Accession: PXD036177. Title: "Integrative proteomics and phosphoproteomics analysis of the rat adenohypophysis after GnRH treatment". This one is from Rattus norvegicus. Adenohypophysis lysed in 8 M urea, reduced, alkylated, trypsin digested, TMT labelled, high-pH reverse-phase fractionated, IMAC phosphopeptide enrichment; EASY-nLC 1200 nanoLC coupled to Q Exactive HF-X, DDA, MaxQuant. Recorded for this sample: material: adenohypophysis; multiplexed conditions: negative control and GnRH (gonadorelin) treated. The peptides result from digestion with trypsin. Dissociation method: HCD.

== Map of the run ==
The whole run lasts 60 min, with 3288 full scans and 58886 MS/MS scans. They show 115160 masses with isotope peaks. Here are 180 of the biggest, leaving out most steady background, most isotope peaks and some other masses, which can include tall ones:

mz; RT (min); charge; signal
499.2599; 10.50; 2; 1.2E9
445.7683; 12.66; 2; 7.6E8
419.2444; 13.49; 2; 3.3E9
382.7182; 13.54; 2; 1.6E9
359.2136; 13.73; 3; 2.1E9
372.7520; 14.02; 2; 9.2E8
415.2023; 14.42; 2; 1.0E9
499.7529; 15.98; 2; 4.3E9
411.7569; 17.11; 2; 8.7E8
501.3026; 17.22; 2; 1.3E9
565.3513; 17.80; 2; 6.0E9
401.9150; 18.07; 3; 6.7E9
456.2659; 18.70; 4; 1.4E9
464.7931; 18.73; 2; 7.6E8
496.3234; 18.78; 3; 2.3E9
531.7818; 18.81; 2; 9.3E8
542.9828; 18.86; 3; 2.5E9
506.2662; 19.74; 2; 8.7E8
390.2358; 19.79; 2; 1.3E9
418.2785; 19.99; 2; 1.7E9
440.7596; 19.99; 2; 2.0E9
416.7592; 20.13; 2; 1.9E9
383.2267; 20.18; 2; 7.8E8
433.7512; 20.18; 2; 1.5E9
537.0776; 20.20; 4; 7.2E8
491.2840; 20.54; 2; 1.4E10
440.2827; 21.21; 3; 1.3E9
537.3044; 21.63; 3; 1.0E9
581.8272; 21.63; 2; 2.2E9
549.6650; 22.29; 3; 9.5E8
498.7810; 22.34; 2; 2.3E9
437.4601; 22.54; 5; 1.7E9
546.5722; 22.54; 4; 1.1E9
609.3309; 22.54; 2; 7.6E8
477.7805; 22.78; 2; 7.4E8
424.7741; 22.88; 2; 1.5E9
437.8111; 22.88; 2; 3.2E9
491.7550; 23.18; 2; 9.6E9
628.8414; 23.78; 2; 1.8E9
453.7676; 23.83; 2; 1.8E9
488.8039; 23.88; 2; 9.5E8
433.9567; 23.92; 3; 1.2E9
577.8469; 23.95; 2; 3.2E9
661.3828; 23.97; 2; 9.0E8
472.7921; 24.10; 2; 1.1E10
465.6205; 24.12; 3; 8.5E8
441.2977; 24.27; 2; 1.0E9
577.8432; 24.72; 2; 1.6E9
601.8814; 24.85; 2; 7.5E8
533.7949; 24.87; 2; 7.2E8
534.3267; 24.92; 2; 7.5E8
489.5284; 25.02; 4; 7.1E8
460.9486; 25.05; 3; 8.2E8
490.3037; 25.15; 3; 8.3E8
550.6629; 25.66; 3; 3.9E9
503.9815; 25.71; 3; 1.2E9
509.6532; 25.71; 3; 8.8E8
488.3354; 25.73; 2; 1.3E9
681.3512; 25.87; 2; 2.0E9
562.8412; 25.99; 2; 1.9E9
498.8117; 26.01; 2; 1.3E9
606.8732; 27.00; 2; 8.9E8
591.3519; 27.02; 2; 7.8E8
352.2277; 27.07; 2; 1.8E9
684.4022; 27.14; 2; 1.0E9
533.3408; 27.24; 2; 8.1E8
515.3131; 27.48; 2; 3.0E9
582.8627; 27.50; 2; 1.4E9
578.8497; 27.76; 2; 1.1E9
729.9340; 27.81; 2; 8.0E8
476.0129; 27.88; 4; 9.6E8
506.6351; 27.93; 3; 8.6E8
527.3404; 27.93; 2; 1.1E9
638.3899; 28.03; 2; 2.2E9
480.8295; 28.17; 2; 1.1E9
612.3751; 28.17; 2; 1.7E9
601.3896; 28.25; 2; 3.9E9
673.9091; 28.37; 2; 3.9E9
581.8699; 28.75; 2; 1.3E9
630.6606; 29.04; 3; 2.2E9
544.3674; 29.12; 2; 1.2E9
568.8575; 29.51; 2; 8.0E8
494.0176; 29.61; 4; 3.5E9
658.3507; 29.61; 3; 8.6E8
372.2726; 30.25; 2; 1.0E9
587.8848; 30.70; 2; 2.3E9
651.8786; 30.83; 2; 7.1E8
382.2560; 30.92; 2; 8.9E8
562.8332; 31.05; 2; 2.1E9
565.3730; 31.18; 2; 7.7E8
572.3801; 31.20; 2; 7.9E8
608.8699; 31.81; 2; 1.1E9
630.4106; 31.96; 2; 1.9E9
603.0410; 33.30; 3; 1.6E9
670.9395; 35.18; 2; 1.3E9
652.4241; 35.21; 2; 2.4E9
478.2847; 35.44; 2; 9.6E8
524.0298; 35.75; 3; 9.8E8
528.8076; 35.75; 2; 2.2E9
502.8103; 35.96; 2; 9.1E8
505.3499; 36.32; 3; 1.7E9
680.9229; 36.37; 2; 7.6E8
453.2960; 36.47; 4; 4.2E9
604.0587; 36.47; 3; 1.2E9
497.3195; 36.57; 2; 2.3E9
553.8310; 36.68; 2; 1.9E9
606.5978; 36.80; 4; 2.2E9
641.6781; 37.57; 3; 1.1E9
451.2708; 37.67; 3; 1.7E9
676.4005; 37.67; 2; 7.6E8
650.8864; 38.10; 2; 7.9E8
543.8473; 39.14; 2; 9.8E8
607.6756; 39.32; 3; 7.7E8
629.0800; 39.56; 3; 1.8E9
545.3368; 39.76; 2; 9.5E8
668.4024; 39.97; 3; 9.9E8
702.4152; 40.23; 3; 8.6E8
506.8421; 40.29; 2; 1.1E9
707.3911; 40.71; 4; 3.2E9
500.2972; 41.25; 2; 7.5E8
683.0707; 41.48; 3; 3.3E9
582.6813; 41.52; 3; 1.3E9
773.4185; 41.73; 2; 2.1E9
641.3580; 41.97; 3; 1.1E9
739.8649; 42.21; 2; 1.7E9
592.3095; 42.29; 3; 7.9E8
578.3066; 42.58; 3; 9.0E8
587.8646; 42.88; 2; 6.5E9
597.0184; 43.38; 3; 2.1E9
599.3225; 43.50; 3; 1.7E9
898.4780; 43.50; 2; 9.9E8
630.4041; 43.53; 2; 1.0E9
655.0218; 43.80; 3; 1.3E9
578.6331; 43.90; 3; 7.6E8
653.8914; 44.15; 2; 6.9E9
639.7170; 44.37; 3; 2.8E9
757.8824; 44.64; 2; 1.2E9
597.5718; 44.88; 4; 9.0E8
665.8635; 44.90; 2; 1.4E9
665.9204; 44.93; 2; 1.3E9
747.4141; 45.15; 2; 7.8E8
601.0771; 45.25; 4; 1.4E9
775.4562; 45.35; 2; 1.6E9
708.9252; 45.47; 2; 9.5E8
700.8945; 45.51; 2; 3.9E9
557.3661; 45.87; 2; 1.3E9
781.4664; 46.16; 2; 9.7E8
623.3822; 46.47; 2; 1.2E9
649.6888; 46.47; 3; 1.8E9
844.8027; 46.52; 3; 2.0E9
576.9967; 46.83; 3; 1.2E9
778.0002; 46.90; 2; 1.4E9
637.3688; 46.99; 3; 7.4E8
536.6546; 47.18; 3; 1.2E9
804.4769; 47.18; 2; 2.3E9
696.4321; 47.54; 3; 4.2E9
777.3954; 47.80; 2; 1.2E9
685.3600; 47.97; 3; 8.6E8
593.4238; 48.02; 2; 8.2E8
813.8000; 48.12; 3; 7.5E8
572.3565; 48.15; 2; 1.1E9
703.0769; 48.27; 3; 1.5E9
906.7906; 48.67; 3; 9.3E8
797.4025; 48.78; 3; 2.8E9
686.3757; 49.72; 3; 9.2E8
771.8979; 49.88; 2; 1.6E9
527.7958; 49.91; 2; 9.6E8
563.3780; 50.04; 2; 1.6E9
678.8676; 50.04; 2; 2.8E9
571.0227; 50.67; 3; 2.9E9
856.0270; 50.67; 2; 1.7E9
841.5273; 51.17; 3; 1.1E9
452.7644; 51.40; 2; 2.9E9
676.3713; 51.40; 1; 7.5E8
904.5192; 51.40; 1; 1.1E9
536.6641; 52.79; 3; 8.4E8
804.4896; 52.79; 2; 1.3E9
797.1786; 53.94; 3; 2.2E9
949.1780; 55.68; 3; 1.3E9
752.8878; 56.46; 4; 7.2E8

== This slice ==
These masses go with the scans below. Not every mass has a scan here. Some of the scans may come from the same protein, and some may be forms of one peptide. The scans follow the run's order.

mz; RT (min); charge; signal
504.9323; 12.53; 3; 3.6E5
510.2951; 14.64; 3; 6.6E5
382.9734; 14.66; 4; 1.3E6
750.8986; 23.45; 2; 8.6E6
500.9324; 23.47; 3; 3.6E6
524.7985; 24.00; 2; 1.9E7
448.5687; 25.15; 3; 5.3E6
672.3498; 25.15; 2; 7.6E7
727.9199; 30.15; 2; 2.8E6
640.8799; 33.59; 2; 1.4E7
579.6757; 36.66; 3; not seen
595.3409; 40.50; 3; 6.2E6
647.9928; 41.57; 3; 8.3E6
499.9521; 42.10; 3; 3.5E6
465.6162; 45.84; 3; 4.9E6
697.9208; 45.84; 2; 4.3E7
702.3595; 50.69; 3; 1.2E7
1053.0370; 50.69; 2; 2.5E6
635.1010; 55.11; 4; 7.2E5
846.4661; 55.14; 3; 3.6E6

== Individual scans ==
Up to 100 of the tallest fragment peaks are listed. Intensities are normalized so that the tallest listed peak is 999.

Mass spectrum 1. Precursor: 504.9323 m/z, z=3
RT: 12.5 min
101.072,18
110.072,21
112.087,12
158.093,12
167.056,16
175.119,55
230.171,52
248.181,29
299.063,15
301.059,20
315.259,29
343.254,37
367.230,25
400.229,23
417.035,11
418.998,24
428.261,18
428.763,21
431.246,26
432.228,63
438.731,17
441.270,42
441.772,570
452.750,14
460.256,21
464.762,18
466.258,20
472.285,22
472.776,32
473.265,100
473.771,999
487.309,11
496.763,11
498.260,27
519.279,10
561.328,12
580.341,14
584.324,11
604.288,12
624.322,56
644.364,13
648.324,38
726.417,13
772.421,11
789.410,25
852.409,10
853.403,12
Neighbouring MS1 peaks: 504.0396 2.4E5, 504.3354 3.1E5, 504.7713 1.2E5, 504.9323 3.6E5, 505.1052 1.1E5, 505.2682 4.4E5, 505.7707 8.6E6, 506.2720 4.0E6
Identified fragments: {"624.322": "y5", "175.119": "y1", "230.171": "intact tag", "648.324": "b4", "110.072": "imm(H)", "101.072": "imm(Q)", "158.093": "y1-NH3", "112.087": "imm(R-NH3)", "584.324": "b4-CH4SO", "519.279": "b3"}
Interpretation: (+229.16)-AAM(+15.99)ELQPSQHR - 0.90
From: Tensin 2 (Tns2, A0A8I6AQ81)

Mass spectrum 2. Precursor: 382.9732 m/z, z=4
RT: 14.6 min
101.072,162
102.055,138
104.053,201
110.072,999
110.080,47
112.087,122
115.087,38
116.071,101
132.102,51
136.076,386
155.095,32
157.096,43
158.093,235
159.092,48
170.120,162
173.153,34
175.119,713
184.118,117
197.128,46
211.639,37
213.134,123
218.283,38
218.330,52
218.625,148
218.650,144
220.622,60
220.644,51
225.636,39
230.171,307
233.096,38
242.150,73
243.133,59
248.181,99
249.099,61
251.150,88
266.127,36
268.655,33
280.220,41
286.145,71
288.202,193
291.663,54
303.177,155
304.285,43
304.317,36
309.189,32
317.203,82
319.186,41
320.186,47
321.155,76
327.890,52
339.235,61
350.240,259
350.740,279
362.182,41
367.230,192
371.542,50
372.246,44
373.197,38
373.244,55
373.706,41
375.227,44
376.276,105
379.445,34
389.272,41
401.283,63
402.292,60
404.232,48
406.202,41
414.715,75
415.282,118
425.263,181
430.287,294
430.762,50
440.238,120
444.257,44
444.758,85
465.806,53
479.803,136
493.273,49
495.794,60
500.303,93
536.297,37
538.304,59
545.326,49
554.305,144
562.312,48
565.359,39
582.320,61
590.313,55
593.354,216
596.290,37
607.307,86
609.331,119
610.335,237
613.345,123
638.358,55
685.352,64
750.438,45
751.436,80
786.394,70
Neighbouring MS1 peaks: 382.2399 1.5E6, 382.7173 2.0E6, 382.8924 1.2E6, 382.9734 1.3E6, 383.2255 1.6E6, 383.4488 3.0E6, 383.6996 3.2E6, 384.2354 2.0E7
Identified fragments: {"110.072": "imm(H)", "175.119": "y1", "230.171": "intact tag", "158.093": "y1-NH3", "104.053": "imm(M)", "101.072": "imm(Q)", "303.177": "y2", "102.055": "imm(E)", "479.803": "b4^2", "112.087": "imm(R-NH3)", "440.238": "y3", "415.282": "b3^2", "286.145": "y4^2", "220.622": "y3^2", "545.326": "b5^2"}
Interpretation: (+229.16)-K(+229.16)LEEMHQR - 0.95
From: Sodium channel and clathrin linker 1 (Sclt1, Q8CJ99)

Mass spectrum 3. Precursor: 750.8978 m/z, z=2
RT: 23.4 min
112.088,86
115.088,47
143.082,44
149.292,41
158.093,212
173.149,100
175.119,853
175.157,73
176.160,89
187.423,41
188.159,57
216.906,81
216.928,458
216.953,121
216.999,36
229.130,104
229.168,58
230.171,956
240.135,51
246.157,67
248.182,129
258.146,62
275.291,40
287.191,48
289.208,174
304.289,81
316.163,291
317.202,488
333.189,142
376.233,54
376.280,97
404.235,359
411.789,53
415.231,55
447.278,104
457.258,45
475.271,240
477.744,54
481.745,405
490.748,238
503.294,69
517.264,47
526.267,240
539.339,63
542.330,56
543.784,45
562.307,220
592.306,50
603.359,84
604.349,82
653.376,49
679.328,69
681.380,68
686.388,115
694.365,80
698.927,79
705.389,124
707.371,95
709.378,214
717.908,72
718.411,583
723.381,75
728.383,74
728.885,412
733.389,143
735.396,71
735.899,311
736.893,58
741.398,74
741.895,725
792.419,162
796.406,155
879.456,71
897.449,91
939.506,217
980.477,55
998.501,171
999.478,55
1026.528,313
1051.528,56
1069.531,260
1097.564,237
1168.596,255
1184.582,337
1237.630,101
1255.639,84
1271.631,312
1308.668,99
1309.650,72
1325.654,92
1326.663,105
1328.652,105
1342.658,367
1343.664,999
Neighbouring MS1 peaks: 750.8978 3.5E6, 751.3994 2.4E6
Identified fragments: {"230.171": "intact tag", "175.119": "y1", "741.895": "parent-H2O^2", "317.202": "b1", "404.235": "b2", "1184.582": "y12", "1026.528": "y10", "316.163": "y3-NH3", "1069.531": "b9", "1168.596": "b10", "475.271": "b3", "1097.564": "y11", "562.307": "b4", "939.506": "y9", "709.378": "b5", "158.093": "y1-NH3", "289.208": "a1", "998.501": "b8", "792.419": "y8", "796.406": "b6", "333.189": "y3", "705.389": "y7", "1326.663": "b12", "229.130": "y2-NH3", "447.278": "a3", "1237.630": "b11-H2O", "1308.668": "b12-H2O", "897.449": "b7", "112.088": "imm(R-NH3)", "1255.639": "b11", "604.349": "y6", "879.456": "b7-H2O", "503.294": "y5", "681.380": "a5", "246.157": "y2", "258.146": "internal AVS", "1051.528": "b9-H2O", "415.231": "y4-NH3", "980.477": "b8-H2O", "376.233": "a2", "240.135": "internal AVS-H2O", "457.258": "b3-H2O"}
Interpretation: (+229.16)-SSASFSTTAVSAR - 0.99
From: Syntaxin-binding protein 1 (Stxbp1, P61765)

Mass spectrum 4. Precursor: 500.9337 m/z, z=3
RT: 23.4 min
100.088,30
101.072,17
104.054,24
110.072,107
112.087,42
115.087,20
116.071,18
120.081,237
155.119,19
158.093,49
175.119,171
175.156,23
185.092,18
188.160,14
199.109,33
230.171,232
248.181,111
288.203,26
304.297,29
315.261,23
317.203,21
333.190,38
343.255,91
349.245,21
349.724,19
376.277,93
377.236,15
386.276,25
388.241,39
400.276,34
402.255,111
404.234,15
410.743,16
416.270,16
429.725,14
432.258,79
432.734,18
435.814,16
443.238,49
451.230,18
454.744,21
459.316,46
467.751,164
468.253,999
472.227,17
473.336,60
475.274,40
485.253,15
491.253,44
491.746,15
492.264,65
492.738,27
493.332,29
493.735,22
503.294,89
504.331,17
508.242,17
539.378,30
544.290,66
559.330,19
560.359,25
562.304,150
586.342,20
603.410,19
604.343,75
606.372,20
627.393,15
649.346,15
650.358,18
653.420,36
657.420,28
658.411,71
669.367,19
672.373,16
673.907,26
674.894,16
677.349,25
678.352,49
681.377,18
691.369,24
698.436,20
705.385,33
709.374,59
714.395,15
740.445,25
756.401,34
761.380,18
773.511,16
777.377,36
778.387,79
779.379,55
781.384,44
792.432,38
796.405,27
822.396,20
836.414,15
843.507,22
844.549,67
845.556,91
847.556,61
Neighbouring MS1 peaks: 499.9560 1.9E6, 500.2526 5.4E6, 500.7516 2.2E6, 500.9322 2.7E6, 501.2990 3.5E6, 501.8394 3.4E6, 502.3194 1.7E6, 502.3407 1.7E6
The same neutral mass as scan 3, at another charge and at about the same time. Shared peaks include scan 3's b4, b5, b6, y1, y3, y5, y6 and y7.
Identified fragments: {"120.081": "imm(F)", "230.171": "intact tag", "175.119": "y1", "562.304": "b4", "503.294": "y5", "432.258": "y4", "604.343": "y6", "544.290": "b4-H2O", "709.374": "b5", "158.093": "y1-NH3", "112.087": "imm(R-NH3)", "475.274": "b3", "333.190": "y3", "705.385": "y7", "796.405": "b6", "691.369": "b5-H2O", "317.203": "b1", "681.377": "a5", "404.234": "b2"}
Interpretation: (+229.16)-SSASFSTTAVSAR - 0.99
From: Syntaxin-binding protein 1 (Stxbp1, P61765)

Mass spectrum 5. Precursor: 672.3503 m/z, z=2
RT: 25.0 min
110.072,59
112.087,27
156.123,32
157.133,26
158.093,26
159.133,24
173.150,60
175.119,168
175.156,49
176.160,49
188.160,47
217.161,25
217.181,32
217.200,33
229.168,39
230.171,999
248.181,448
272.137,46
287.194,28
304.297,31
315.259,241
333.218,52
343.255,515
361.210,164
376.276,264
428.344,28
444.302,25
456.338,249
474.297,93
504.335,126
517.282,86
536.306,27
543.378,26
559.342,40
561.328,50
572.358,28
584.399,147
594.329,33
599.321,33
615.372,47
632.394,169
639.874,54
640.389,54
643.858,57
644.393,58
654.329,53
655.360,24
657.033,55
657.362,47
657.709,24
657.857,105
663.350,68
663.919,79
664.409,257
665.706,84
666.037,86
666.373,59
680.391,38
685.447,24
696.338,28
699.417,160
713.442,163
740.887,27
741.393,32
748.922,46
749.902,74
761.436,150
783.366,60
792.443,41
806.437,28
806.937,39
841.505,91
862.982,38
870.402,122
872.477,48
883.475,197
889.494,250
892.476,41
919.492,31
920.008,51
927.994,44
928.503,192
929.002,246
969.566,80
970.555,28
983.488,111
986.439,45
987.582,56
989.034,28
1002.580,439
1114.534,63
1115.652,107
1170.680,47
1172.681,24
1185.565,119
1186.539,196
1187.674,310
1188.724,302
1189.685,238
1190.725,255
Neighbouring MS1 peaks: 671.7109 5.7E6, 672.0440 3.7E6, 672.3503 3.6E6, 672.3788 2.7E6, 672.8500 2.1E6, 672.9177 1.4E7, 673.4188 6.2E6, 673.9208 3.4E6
Identified fragments: {"230.171": "intact tag", "376.276": "y1", "361.210": "b1", "870.402": "y5", "983.488": "y6", "474.297": "b2", "663.350": "parent-H2O^2", "783.366": "y4", "333.218": "a1", "561.328": "b3", "696.338": "y3", "536.306": "y2"}
Interpretation: (+229.16)-MLSSC(+57.02)C(+57.02)K(+229.16) - 0.90
From: Syntaxin-binding protein 1 (Stxbp1, P61765)
Probably co-isolated: (+229.16)-IIQEQQK(+229.16), charge 2, m/z 672.92; its peaks: b2 456.338, y2 504.335, b3 584.399, y3 632.394, b4 713.442, y4 761.436, y5 889.494, y6 1002.580

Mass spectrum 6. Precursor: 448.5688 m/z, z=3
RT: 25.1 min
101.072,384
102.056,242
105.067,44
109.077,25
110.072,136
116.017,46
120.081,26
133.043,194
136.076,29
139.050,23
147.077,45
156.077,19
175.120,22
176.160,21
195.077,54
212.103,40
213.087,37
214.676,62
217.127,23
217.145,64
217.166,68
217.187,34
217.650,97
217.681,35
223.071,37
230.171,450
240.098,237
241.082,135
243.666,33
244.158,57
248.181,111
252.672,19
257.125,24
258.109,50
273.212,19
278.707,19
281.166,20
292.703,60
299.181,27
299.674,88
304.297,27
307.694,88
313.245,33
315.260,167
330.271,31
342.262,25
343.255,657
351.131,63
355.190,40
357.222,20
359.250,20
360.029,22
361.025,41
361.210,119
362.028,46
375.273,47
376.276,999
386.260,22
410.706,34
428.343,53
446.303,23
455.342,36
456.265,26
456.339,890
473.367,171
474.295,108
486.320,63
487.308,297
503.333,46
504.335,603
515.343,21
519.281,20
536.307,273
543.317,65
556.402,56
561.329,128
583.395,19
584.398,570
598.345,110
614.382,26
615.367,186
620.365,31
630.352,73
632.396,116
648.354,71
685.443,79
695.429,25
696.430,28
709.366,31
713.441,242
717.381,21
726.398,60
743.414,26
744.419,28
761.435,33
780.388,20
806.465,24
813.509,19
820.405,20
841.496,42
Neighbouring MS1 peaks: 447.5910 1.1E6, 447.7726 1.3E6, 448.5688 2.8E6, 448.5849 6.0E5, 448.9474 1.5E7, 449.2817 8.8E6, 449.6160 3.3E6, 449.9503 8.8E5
Same neutral mass as scan 5, in a different charge state and at about the same time. Recurring here: that scan's b1, b2, b3, y1 and y2.
Identified fragments: {"376.276": "y1", "230.171": "intact tag", "536.307": "y2", "133.043": "imm(C(cam))", "561.329": "b3", "361.210": "b1", "474.295": "b2", "630.352": "b4-H2O", "648.354": "b4", "543.317": "b3-H2O", "620.365": "a4", "446.303": "a2", "359.250": "y1-NH3", "519.281": "y2-NH3"}
Interpretation: (+229.16)-MLSSC(+57.02)C(+57.02)K(+229.16) - 0.99
From: Syntaxin-binding protein 1 (Stxbp1, P61765)
Probably co-isolated: (+229.16)-IIQEQQK(+229.16), charge 3, m/z 448.95; its peaks: b2 456.339, y2 504.335, b3 584.398, y3 632.396, b4 713.441, y4 761.435, b5 841.496

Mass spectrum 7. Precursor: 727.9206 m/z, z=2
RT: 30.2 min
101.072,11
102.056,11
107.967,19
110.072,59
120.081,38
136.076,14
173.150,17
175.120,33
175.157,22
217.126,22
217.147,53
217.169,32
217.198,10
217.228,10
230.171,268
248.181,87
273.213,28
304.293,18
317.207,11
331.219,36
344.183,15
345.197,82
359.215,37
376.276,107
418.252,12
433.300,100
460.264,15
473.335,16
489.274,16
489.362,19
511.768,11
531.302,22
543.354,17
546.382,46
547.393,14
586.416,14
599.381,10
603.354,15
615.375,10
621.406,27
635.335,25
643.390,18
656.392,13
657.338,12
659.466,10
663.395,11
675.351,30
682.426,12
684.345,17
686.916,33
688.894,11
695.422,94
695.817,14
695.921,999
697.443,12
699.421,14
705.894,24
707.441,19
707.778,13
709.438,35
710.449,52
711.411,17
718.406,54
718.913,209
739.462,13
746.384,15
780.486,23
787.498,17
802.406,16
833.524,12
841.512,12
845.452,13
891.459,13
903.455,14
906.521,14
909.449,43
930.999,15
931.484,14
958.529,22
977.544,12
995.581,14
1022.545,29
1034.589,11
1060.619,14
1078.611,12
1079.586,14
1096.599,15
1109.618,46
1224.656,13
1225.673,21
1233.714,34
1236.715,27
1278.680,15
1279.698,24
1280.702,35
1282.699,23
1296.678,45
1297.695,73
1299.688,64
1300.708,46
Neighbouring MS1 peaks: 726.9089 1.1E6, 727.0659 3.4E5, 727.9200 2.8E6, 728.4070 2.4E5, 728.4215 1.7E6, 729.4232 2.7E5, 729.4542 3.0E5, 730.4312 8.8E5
Identified fragments: {"695.921": "parent-CH4SO^2", "230.171": "intact tag", "718.913": "parent-H2O^2", "376.276": "y1", "433.300": "y2", "546.382": "y3", "909.449": "b7", "331.219": "b1", "1022.545": "b8", "1060.619": "y9-CH4SO", "845.452": "b7-CH4SO", "891.459": "b7-H2O", "833.524": "y6", "418.252": "b2", "659.466": "y4"}
Interpretation: (+229.16)-TSGM(+15.99)SSLLGK(+229.16) - 0.99
From: Craniofacial development protein 1 (Cfdp1, Q75UQ2)

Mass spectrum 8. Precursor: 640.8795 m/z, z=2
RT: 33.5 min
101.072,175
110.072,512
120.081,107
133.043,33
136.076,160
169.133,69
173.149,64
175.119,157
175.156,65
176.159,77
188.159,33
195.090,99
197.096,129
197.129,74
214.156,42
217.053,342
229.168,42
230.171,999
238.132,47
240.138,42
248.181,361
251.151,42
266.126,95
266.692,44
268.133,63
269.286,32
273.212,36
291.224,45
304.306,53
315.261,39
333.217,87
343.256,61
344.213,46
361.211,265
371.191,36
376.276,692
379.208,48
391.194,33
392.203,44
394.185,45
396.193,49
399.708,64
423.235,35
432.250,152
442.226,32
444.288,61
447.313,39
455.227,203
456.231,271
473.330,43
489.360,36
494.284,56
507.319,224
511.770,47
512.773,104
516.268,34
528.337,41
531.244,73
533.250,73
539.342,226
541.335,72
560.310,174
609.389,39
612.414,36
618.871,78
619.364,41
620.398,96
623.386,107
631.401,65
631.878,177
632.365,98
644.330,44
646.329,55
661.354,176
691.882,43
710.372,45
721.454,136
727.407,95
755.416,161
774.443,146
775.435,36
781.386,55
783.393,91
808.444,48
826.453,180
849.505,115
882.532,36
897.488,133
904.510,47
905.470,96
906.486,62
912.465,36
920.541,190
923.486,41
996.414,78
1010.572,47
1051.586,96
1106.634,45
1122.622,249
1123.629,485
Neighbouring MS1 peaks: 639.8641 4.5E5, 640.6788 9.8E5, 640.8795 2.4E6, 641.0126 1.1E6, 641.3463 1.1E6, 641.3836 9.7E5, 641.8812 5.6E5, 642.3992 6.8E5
Identified fragments: {"230.171": "intact tag", "376.276": "y1", "361.211": "b1", "507.319": "y2", "920.541": "y6", "631.878": "parent-H2O^2", "661.354": "b4", "101.072": "imm(Q)", "560.310": "b3", "432.250": "b2", "774.443": "b5", "721.454": "y4", "849.505": "y5", "632.365": "parent-NH3^2", "620.398": "y3", "905.470": "b6", "333.217": "a1", "644.330": "b4-NH3"}
Interpretation: (+229.16)-MAQTIMK(+229.16) - 0.99
From: V-type proton ATPase subunit D (Atp6v1d, A0A8I6A161)

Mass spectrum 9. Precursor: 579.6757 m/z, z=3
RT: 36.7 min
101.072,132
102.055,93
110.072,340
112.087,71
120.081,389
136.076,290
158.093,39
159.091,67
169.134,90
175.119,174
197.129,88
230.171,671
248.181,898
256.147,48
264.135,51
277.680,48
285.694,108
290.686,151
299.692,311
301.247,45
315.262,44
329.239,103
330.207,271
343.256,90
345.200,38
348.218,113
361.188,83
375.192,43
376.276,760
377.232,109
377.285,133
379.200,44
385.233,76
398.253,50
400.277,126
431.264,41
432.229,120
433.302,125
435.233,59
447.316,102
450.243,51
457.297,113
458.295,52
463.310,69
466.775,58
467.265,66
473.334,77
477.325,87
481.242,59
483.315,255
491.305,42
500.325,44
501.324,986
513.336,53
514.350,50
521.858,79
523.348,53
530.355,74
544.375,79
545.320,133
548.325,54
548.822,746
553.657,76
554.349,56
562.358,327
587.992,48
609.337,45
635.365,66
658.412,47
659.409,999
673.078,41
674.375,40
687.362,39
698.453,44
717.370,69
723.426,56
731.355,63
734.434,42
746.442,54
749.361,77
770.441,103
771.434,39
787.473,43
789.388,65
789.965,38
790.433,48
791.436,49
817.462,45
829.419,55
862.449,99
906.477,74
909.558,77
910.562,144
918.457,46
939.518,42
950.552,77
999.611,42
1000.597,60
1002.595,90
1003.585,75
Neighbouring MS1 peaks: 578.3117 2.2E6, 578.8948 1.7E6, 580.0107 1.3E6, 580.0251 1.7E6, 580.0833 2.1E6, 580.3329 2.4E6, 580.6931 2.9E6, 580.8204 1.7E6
Identified fragments: {"659.409": "y3", "501.324": "b3", "376.276": "y1", "230.171": "intact tag", "562.358": "y2", "330.207": "y3^2", "483.315": "b3-H2O", "101.072": "imm(Q)", "400.277": "b2", "770.441": "y4-NH3", "329.239": "b1", "473.334": "a3", "950.552": "b8", "159.091": "imm(W)", "481.242": "internal PPSAQ", "301.247": "a1", "379.200": "internal PPPS", "787.473": "y4"}
Interpretation: (+229.16)-VATPPPSAQPWK(+229.16) - 0.99
From: Tensin 2 (Tns2, A0A8I6AQ81)

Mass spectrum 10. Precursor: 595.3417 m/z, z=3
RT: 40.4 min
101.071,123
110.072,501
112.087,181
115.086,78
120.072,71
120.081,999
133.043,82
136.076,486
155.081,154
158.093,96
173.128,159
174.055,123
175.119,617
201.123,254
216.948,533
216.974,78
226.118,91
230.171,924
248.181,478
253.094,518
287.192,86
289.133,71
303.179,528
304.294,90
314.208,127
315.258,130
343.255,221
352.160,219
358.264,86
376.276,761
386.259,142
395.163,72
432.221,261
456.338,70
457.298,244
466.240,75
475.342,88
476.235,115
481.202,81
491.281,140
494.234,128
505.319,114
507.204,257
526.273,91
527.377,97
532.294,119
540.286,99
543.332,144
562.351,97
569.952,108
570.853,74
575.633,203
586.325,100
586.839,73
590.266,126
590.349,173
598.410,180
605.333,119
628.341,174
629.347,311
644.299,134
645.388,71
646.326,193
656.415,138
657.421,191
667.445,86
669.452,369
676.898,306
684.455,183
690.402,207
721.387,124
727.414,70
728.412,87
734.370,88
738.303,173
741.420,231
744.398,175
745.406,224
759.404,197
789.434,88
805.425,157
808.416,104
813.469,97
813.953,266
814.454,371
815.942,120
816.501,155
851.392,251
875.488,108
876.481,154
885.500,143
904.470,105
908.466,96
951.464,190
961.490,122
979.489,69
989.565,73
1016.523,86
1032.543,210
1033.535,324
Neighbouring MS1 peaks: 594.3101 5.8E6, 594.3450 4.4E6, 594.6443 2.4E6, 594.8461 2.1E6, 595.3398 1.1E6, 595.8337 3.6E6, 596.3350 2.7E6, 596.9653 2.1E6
Identified fragments: {"120.081": "imm(F)", "230.171": "intact tag", "175.119": "y1", "303.179": "y2", "669.452": "b5", "676.898": "b11^2", "432.221": "y3", "741.420": "b12^2", "343.255": "b1", "951.464": "y8-NH3", "112.087": "imm(R-NH3)", "598.410": "b4", "644.299": "y5", "315.258": "a1", "721.387": "y13^2", "101.071": "imm(Q)", "476.235": "y8-NH3^2", "527.377": "b3", "562.351": "b9-NH3^2", "158.093": "y1-NH3", "570.853": "b9^2", "456.338": "b2"}
Interpretation: (+229.16)-ILAAAFPARPDEQR - 0.99
From: Tensin 2 (Tns2, A0A8I6AQ81)

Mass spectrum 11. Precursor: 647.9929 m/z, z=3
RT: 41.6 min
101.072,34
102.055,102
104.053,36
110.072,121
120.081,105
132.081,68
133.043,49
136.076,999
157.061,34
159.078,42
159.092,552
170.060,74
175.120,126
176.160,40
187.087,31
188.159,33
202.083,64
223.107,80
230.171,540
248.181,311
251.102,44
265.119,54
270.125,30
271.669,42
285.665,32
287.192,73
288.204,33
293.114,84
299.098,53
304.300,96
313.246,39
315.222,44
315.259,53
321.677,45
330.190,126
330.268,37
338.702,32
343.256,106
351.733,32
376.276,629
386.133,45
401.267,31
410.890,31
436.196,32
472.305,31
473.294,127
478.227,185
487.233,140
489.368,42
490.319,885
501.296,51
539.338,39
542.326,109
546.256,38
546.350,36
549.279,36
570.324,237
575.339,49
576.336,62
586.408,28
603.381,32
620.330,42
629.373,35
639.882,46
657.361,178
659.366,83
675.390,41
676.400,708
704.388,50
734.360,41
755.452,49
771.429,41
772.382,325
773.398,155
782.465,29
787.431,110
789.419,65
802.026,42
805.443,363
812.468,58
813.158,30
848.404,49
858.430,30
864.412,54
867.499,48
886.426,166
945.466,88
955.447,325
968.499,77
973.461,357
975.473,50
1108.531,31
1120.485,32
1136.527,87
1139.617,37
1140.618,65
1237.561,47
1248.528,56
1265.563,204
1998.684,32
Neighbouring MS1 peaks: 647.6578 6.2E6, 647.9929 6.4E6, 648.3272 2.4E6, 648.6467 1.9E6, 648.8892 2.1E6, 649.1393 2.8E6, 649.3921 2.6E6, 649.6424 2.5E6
Identified fragments: {"136.076": "imm(Y)", "490.319": "y2", "676.400": "y3", "376.276": "y1", "159.092": "imm(W)", "230.171": "intact tag", "805.443": "y4", "973.461": "b7", "772.382": "b5", "955.447": "b7-H2O", "570.324": "b3", "1265.563": "b9", "657.361": "b4", "886.426": "b6", "473.294": "y2-NH3", "330.190": "y3-NH3^2", "787.431": "y4-H2O", "542.326": "a3", "102.055": "imm(E)", "945.466": "a7", "1136.527": "b8", "293.114": "internal YE", "659.366": "y3-NH3", "223.107": "internal SY-CO", "968.499": "y5", "287.192": "b1", "202.083": "internal NS", "1248.528": "b9-NH3", "265.119": "internal YE-CO", "251.102": "internal SY", "338.702": "y3^2", "472.305": "y2-H2O", "1108.531": "a8", "858.430": "a6"}
Interpretation: (+229.16)-GPWSDNSYEWNK(+229.16) at M+1 - 0.99
From: Calpain-1 catalytic subunit (Capn1, P97571)

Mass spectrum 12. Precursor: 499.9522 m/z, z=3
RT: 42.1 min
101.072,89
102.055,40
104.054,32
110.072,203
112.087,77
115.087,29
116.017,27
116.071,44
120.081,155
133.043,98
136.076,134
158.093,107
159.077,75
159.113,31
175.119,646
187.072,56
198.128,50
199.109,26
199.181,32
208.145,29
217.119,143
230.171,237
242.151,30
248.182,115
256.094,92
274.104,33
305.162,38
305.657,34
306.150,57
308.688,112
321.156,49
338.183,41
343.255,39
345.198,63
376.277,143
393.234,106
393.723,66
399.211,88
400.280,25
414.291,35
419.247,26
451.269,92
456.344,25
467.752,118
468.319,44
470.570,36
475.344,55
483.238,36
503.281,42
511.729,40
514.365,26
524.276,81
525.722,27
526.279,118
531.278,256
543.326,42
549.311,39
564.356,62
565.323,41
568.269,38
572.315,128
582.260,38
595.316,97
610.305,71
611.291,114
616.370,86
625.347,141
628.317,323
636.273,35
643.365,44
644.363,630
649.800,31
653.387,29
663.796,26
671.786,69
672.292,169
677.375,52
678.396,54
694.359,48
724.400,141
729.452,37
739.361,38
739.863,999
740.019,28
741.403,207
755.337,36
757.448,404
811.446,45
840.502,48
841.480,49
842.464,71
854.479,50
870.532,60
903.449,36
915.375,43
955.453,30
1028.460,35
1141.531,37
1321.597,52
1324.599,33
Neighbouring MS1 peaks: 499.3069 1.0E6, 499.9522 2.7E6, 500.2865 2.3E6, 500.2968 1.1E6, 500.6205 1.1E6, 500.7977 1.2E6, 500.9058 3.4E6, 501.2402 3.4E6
Identified fragments: {"175.119": "y1", "644.363": "b3", "757.448": "b4", "628.317": "y5", "531.278": "b2", "230.171": "intact tag", "741.403": "y6", "110.072": "imm(H)", "611.291": "y5-NH3", "158.093": "y1-NH3", "101.072": "imm(Q)", "399.211": "y3", "616.370": "a3", "112.087": "imm(R-NH3)", "610.305": "y5-H2O", "345.198": "b1", "870.532": "b5", "306.150": "y5-NH3^2", "854.479": "y7", "468.319": "internal LLLQ", "503.281": "a2", "729.452": "a4", "483.238": "y4-NH3", "305.657": "y5-H2O^2"}
Interpretation: (+229.16)-DWLLLQTSHR - 0.99
From: High affinity immunoglobulin gamma Fc receptor I (Fcgr1a, A0A0B4J2J0)

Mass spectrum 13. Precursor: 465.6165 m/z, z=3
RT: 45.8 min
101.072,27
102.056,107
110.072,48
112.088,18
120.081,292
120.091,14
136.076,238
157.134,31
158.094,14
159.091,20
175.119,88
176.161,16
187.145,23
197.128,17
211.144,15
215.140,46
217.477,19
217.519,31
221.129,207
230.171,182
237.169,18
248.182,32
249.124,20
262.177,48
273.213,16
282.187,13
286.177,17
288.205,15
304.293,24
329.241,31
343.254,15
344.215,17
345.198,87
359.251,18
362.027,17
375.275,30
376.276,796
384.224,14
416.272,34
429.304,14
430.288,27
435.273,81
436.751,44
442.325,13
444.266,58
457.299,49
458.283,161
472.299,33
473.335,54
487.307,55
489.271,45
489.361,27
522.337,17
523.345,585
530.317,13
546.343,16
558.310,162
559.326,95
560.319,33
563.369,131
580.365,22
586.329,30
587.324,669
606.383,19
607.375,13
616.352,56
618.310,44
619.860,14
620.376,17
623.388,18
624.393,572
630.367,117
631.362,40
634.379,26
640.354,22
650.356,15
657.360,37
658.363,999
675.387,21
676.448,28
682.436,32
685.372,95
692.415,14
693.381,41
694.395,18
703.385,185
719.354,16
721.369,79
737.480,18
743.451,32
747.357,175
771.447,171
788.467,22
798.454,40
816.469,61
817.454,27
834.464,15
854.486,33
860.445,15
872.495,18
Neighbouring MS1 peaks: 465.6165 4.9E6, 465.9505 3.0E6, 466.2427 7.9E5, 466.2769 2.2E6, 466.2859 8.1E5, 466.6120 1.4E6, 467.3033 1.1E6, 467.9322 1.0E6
Identified fragments: {"658.363": "b4", "376.276": "y1", "587.324": "b3", "523.345": "y2", "624.393": "y3", "120.081": "imm(F)", "221.129": "internal TF-CO", "230.171": "intact tag", "771.447": "b5", "458.283": "b2", "630.367": "a4", "102.056": "imm(E)", "559.326": "a3", "345.198": "b1", "262.177": "y2^2", "215.140": "internal IT", "854.486": "b6-H2O", "743.451": "a5", "430.288": "a2", "187.145": "internal IT-CO", "640.354": "b4-H2O", "249.124": "internal TF", "606.383": "y3-H2O", "872.495": "b6", "359.251": "y1-NH3", "737.480": "y4", "197.128": "internal IT-H2O", "286.177": "internal AIT"}
Interpretation: (+229.16)-DLEAITFK(+229.16) - 0.99
From: Calpain-1 catalytic subunit (Capn1, P97571)

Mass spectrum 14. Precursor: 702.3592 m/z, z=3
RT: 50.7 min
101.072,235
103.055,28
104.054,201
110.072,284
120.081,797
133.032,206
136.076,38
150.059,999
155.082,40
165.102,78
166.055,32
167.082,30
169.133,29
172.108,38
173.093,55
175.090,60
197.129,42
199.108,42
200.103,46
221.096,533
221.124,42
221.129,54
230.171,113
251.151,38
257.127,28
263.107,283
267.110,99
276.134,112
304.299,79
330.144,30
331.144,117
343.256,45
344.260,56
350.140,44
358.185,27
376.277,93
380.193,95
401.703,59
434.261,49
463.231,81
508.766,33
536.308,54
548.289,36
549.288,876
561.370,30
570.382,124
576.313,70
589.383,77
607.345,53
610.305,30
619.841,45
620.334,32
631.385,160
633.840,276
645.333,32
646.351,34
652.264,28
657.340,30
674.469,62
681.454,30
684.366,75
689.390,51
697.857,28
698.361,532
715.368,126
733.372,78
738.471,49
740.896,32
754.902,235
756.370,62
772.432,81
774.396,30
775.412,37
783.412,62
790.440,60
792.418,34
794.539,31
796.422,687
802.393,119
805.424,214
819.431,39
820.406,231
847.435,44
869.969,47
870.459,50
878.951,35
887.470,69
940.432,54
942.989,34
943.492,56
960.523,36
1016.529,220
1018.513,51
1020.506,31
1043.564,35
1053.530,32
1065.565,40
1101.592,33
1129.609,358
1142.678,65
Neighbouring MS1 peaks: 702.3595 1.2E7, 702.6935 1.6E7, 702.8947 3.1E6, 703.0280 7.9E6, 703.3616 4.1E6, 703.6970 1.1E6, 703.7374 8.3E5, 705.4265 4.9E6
Identified fragments: {"150.059": "y1", "549.288": "b3", "120.081": "imm(F)", "796.422": "b13-H2O^2", "221.096": "y2", "698.361": "b11^2", "1129.609": "b9", "110.072": "imm(H)", "633.840": "b10^2", "101.072": "imm(Q)", "754.902": "b12^2", "820.406": "b6", "1016.529": "b8", "805.424": "b13^2", "104.054": "imm(M)", "715.368": "b5-H2O", "802.393": "b6-H2O", "331.144": "y3-H2O", "230.171": "intact tag", "276.134": "internal FQ", "267.110": "internal HE", "380.193": "internal LHE", "733.372": "b5", "576.313": "internal PVLHE", "943.492": "b15^2 iso1", "434.261": "b2", "200.103": "internal QA", "197.129": "internal PV", "251.151": "internal LH", "172.108": "internal QA-CO", "942.989": "b15^2", "169.133": "internal PV-CO"}
Interpretation: (+229.16)-GFDPSSPVLHELTFQAM - 0.99
From: Syntaxin-binding protein 1 (Stxbp1, P61765)

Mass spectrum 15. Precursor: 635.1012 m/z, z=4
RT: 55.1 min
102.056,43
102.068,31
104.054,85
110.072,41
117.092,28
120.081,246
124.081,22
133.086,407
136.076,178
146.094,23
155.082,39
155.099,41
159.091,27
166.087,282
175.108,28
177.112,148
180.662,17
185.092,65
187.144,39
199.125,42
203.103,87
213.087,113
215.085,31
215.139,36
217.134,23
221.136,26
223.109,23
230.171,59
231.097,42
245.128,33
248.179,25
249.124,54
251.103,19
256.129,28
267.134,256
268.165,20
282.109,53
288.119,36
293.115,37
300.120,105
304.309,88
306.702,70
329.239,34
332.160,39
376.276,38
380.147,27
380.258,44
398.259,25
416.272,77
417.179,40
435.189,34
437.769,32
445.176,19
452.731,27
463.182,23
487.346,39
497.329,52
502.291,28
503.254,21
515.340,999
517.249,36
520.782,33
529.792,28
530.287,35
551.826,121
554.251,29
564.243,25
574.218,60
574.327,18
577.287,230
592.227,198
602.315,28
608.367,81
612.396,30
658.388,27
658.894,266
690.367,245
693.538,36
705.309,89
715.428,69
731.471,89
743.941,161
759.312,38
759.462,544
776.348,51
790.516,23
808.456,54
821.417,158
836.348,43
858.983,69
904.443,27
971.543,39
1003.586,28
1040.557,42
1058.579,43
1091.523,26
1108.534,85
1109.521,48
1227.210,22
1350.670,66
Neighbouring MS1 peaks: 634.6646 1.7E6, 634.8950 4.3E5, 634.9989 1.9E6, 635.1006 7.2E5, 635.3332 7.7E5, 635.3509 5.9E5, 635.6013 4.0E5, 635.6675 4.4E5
Identified fragments: {"515.340": "y2-NH3", "658.894": "y9^2", "690.367": "b4", "577.287": "b3", "743.941": "y11^2", "821.417": "b5", "551.826": "y7^2", "104.054": "imm(M)", "1108.534": "b8", "608.367": "y8^2", "715.428": "y10^2", "858.983": "y13^2", "230.171": "intact tag", "808.456": "y12^2", "380.258": "y4^2", "102.056": "imm(E)", "288.119": "internal TEG", "437.769": "y5^2", "1003.586": "y6", "502.291": "y6^2", "904.443": "b6-H2O"}
Interpretation: (+229.16)-MTDIMTEGITIVEDINK(+229.16)R - 0.99
From: Syntaxin-binding protein 1 (Stxbp1, P61765)
Probably co-isolated: (+229.16)-VSVPFPDSYEIATTF, charge 3, m/z 634.67; its peaks: y1 166.087, y2 267.134, b2 416.272, b4 612.396, b5 759.462, b7 971.543, b8 1058.579

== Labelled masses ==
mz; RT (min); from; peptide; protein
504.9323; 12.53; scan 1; (+229.16)-AAM(+15.99)ELQPSQHR; Tns2
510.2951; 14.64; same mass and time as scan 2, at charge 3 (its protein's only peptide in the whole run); (+229.16)-K(+229.16)LEEMHQR; Sclt1 (rests on one peptide)
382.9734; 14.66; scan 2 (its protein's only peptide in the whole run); (+229.16)-K(+229.16)LEEMHQR; Sclt1 (rests on one peptide)
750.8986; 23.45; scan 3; (+229.16)-SSASFSTTAVSAR; Stxbp1
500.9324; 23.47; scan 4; (+229.16)-SSASFSTTAVSAR; Stxbp1
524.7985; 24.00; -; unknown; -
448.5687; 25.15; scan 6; (+229.16)-MLSSC(+57.02)C(+57.02)K(+229.16); Stxbp1
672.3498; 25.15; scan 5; (+229.16)-MLSSC(+57.02)C(+57.02)K(+229.16); Stxbp1
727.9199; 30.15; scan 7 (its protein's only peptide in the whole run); (+229.16)-TSGM(+15.99)SSLLGK(+229.16); Cfdp1 (rests on one peptide)
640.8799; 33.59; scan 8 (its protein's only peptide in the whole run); (+229.16)-MAQTIMK(+229.16); Atp6v1d (rests on one peptide)
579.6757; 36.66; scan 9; (+229.16)-VATPPPSAQPWK(+229.16); Tns2
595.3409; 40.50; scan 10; (+229.16)-ILAAAFPARPDEQR; Tns2
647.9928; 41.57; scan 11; (+229.16)-GPWSDNSYEWNK(+229.16) at M+1; Capn1
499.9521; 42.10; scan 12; (+229.16)-DWLLLQTSHR; Fcgr1a
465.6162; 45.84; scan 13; (+229.16)-DLEAITFK(+229.16); Capn1
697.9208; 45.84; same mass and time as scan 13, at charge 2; (+229.16)-DLEAITFK(+229.16); Capn1
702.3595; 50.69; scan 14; (+229.16)-GFDPSSPVLHELTFQAM; Stxbp1
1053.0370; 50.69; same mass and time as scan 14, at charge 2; (+229.16)-GFDPSSPVLHELTFQAM; Stxbp1
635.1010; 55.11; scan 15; (+229.16)-MTDIMTEGITIVEDINK(+229.16)R; Stxbp1
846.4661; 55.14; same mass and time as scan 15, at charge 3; (+229.16)-MTDIMTEGITIVEDINK(+229.16)R; Stxbp1

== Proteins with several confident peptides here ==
- Scans 1, 9 and 10: 3 peptides of Tensin 2 (Tns2, A0A8I6AQ81). These scans cover residues 194-207, 326-336 and 1225-1236 of its 1454 residues.
- Scans 3, 4, 5, 6, 14 and 15: 4 peptides of Syntaxin-binding protein 1 (Stxbp1, P61765). These scans cover residues 40-64, 236-252 and 506-518 of its 594 residues.
- Scans 11 and 13: 2 peptides of Calpain-1 catalytic subunit (Capn1, P97571). These scans cover residues 259-266 and 305-316 of its 713 residues.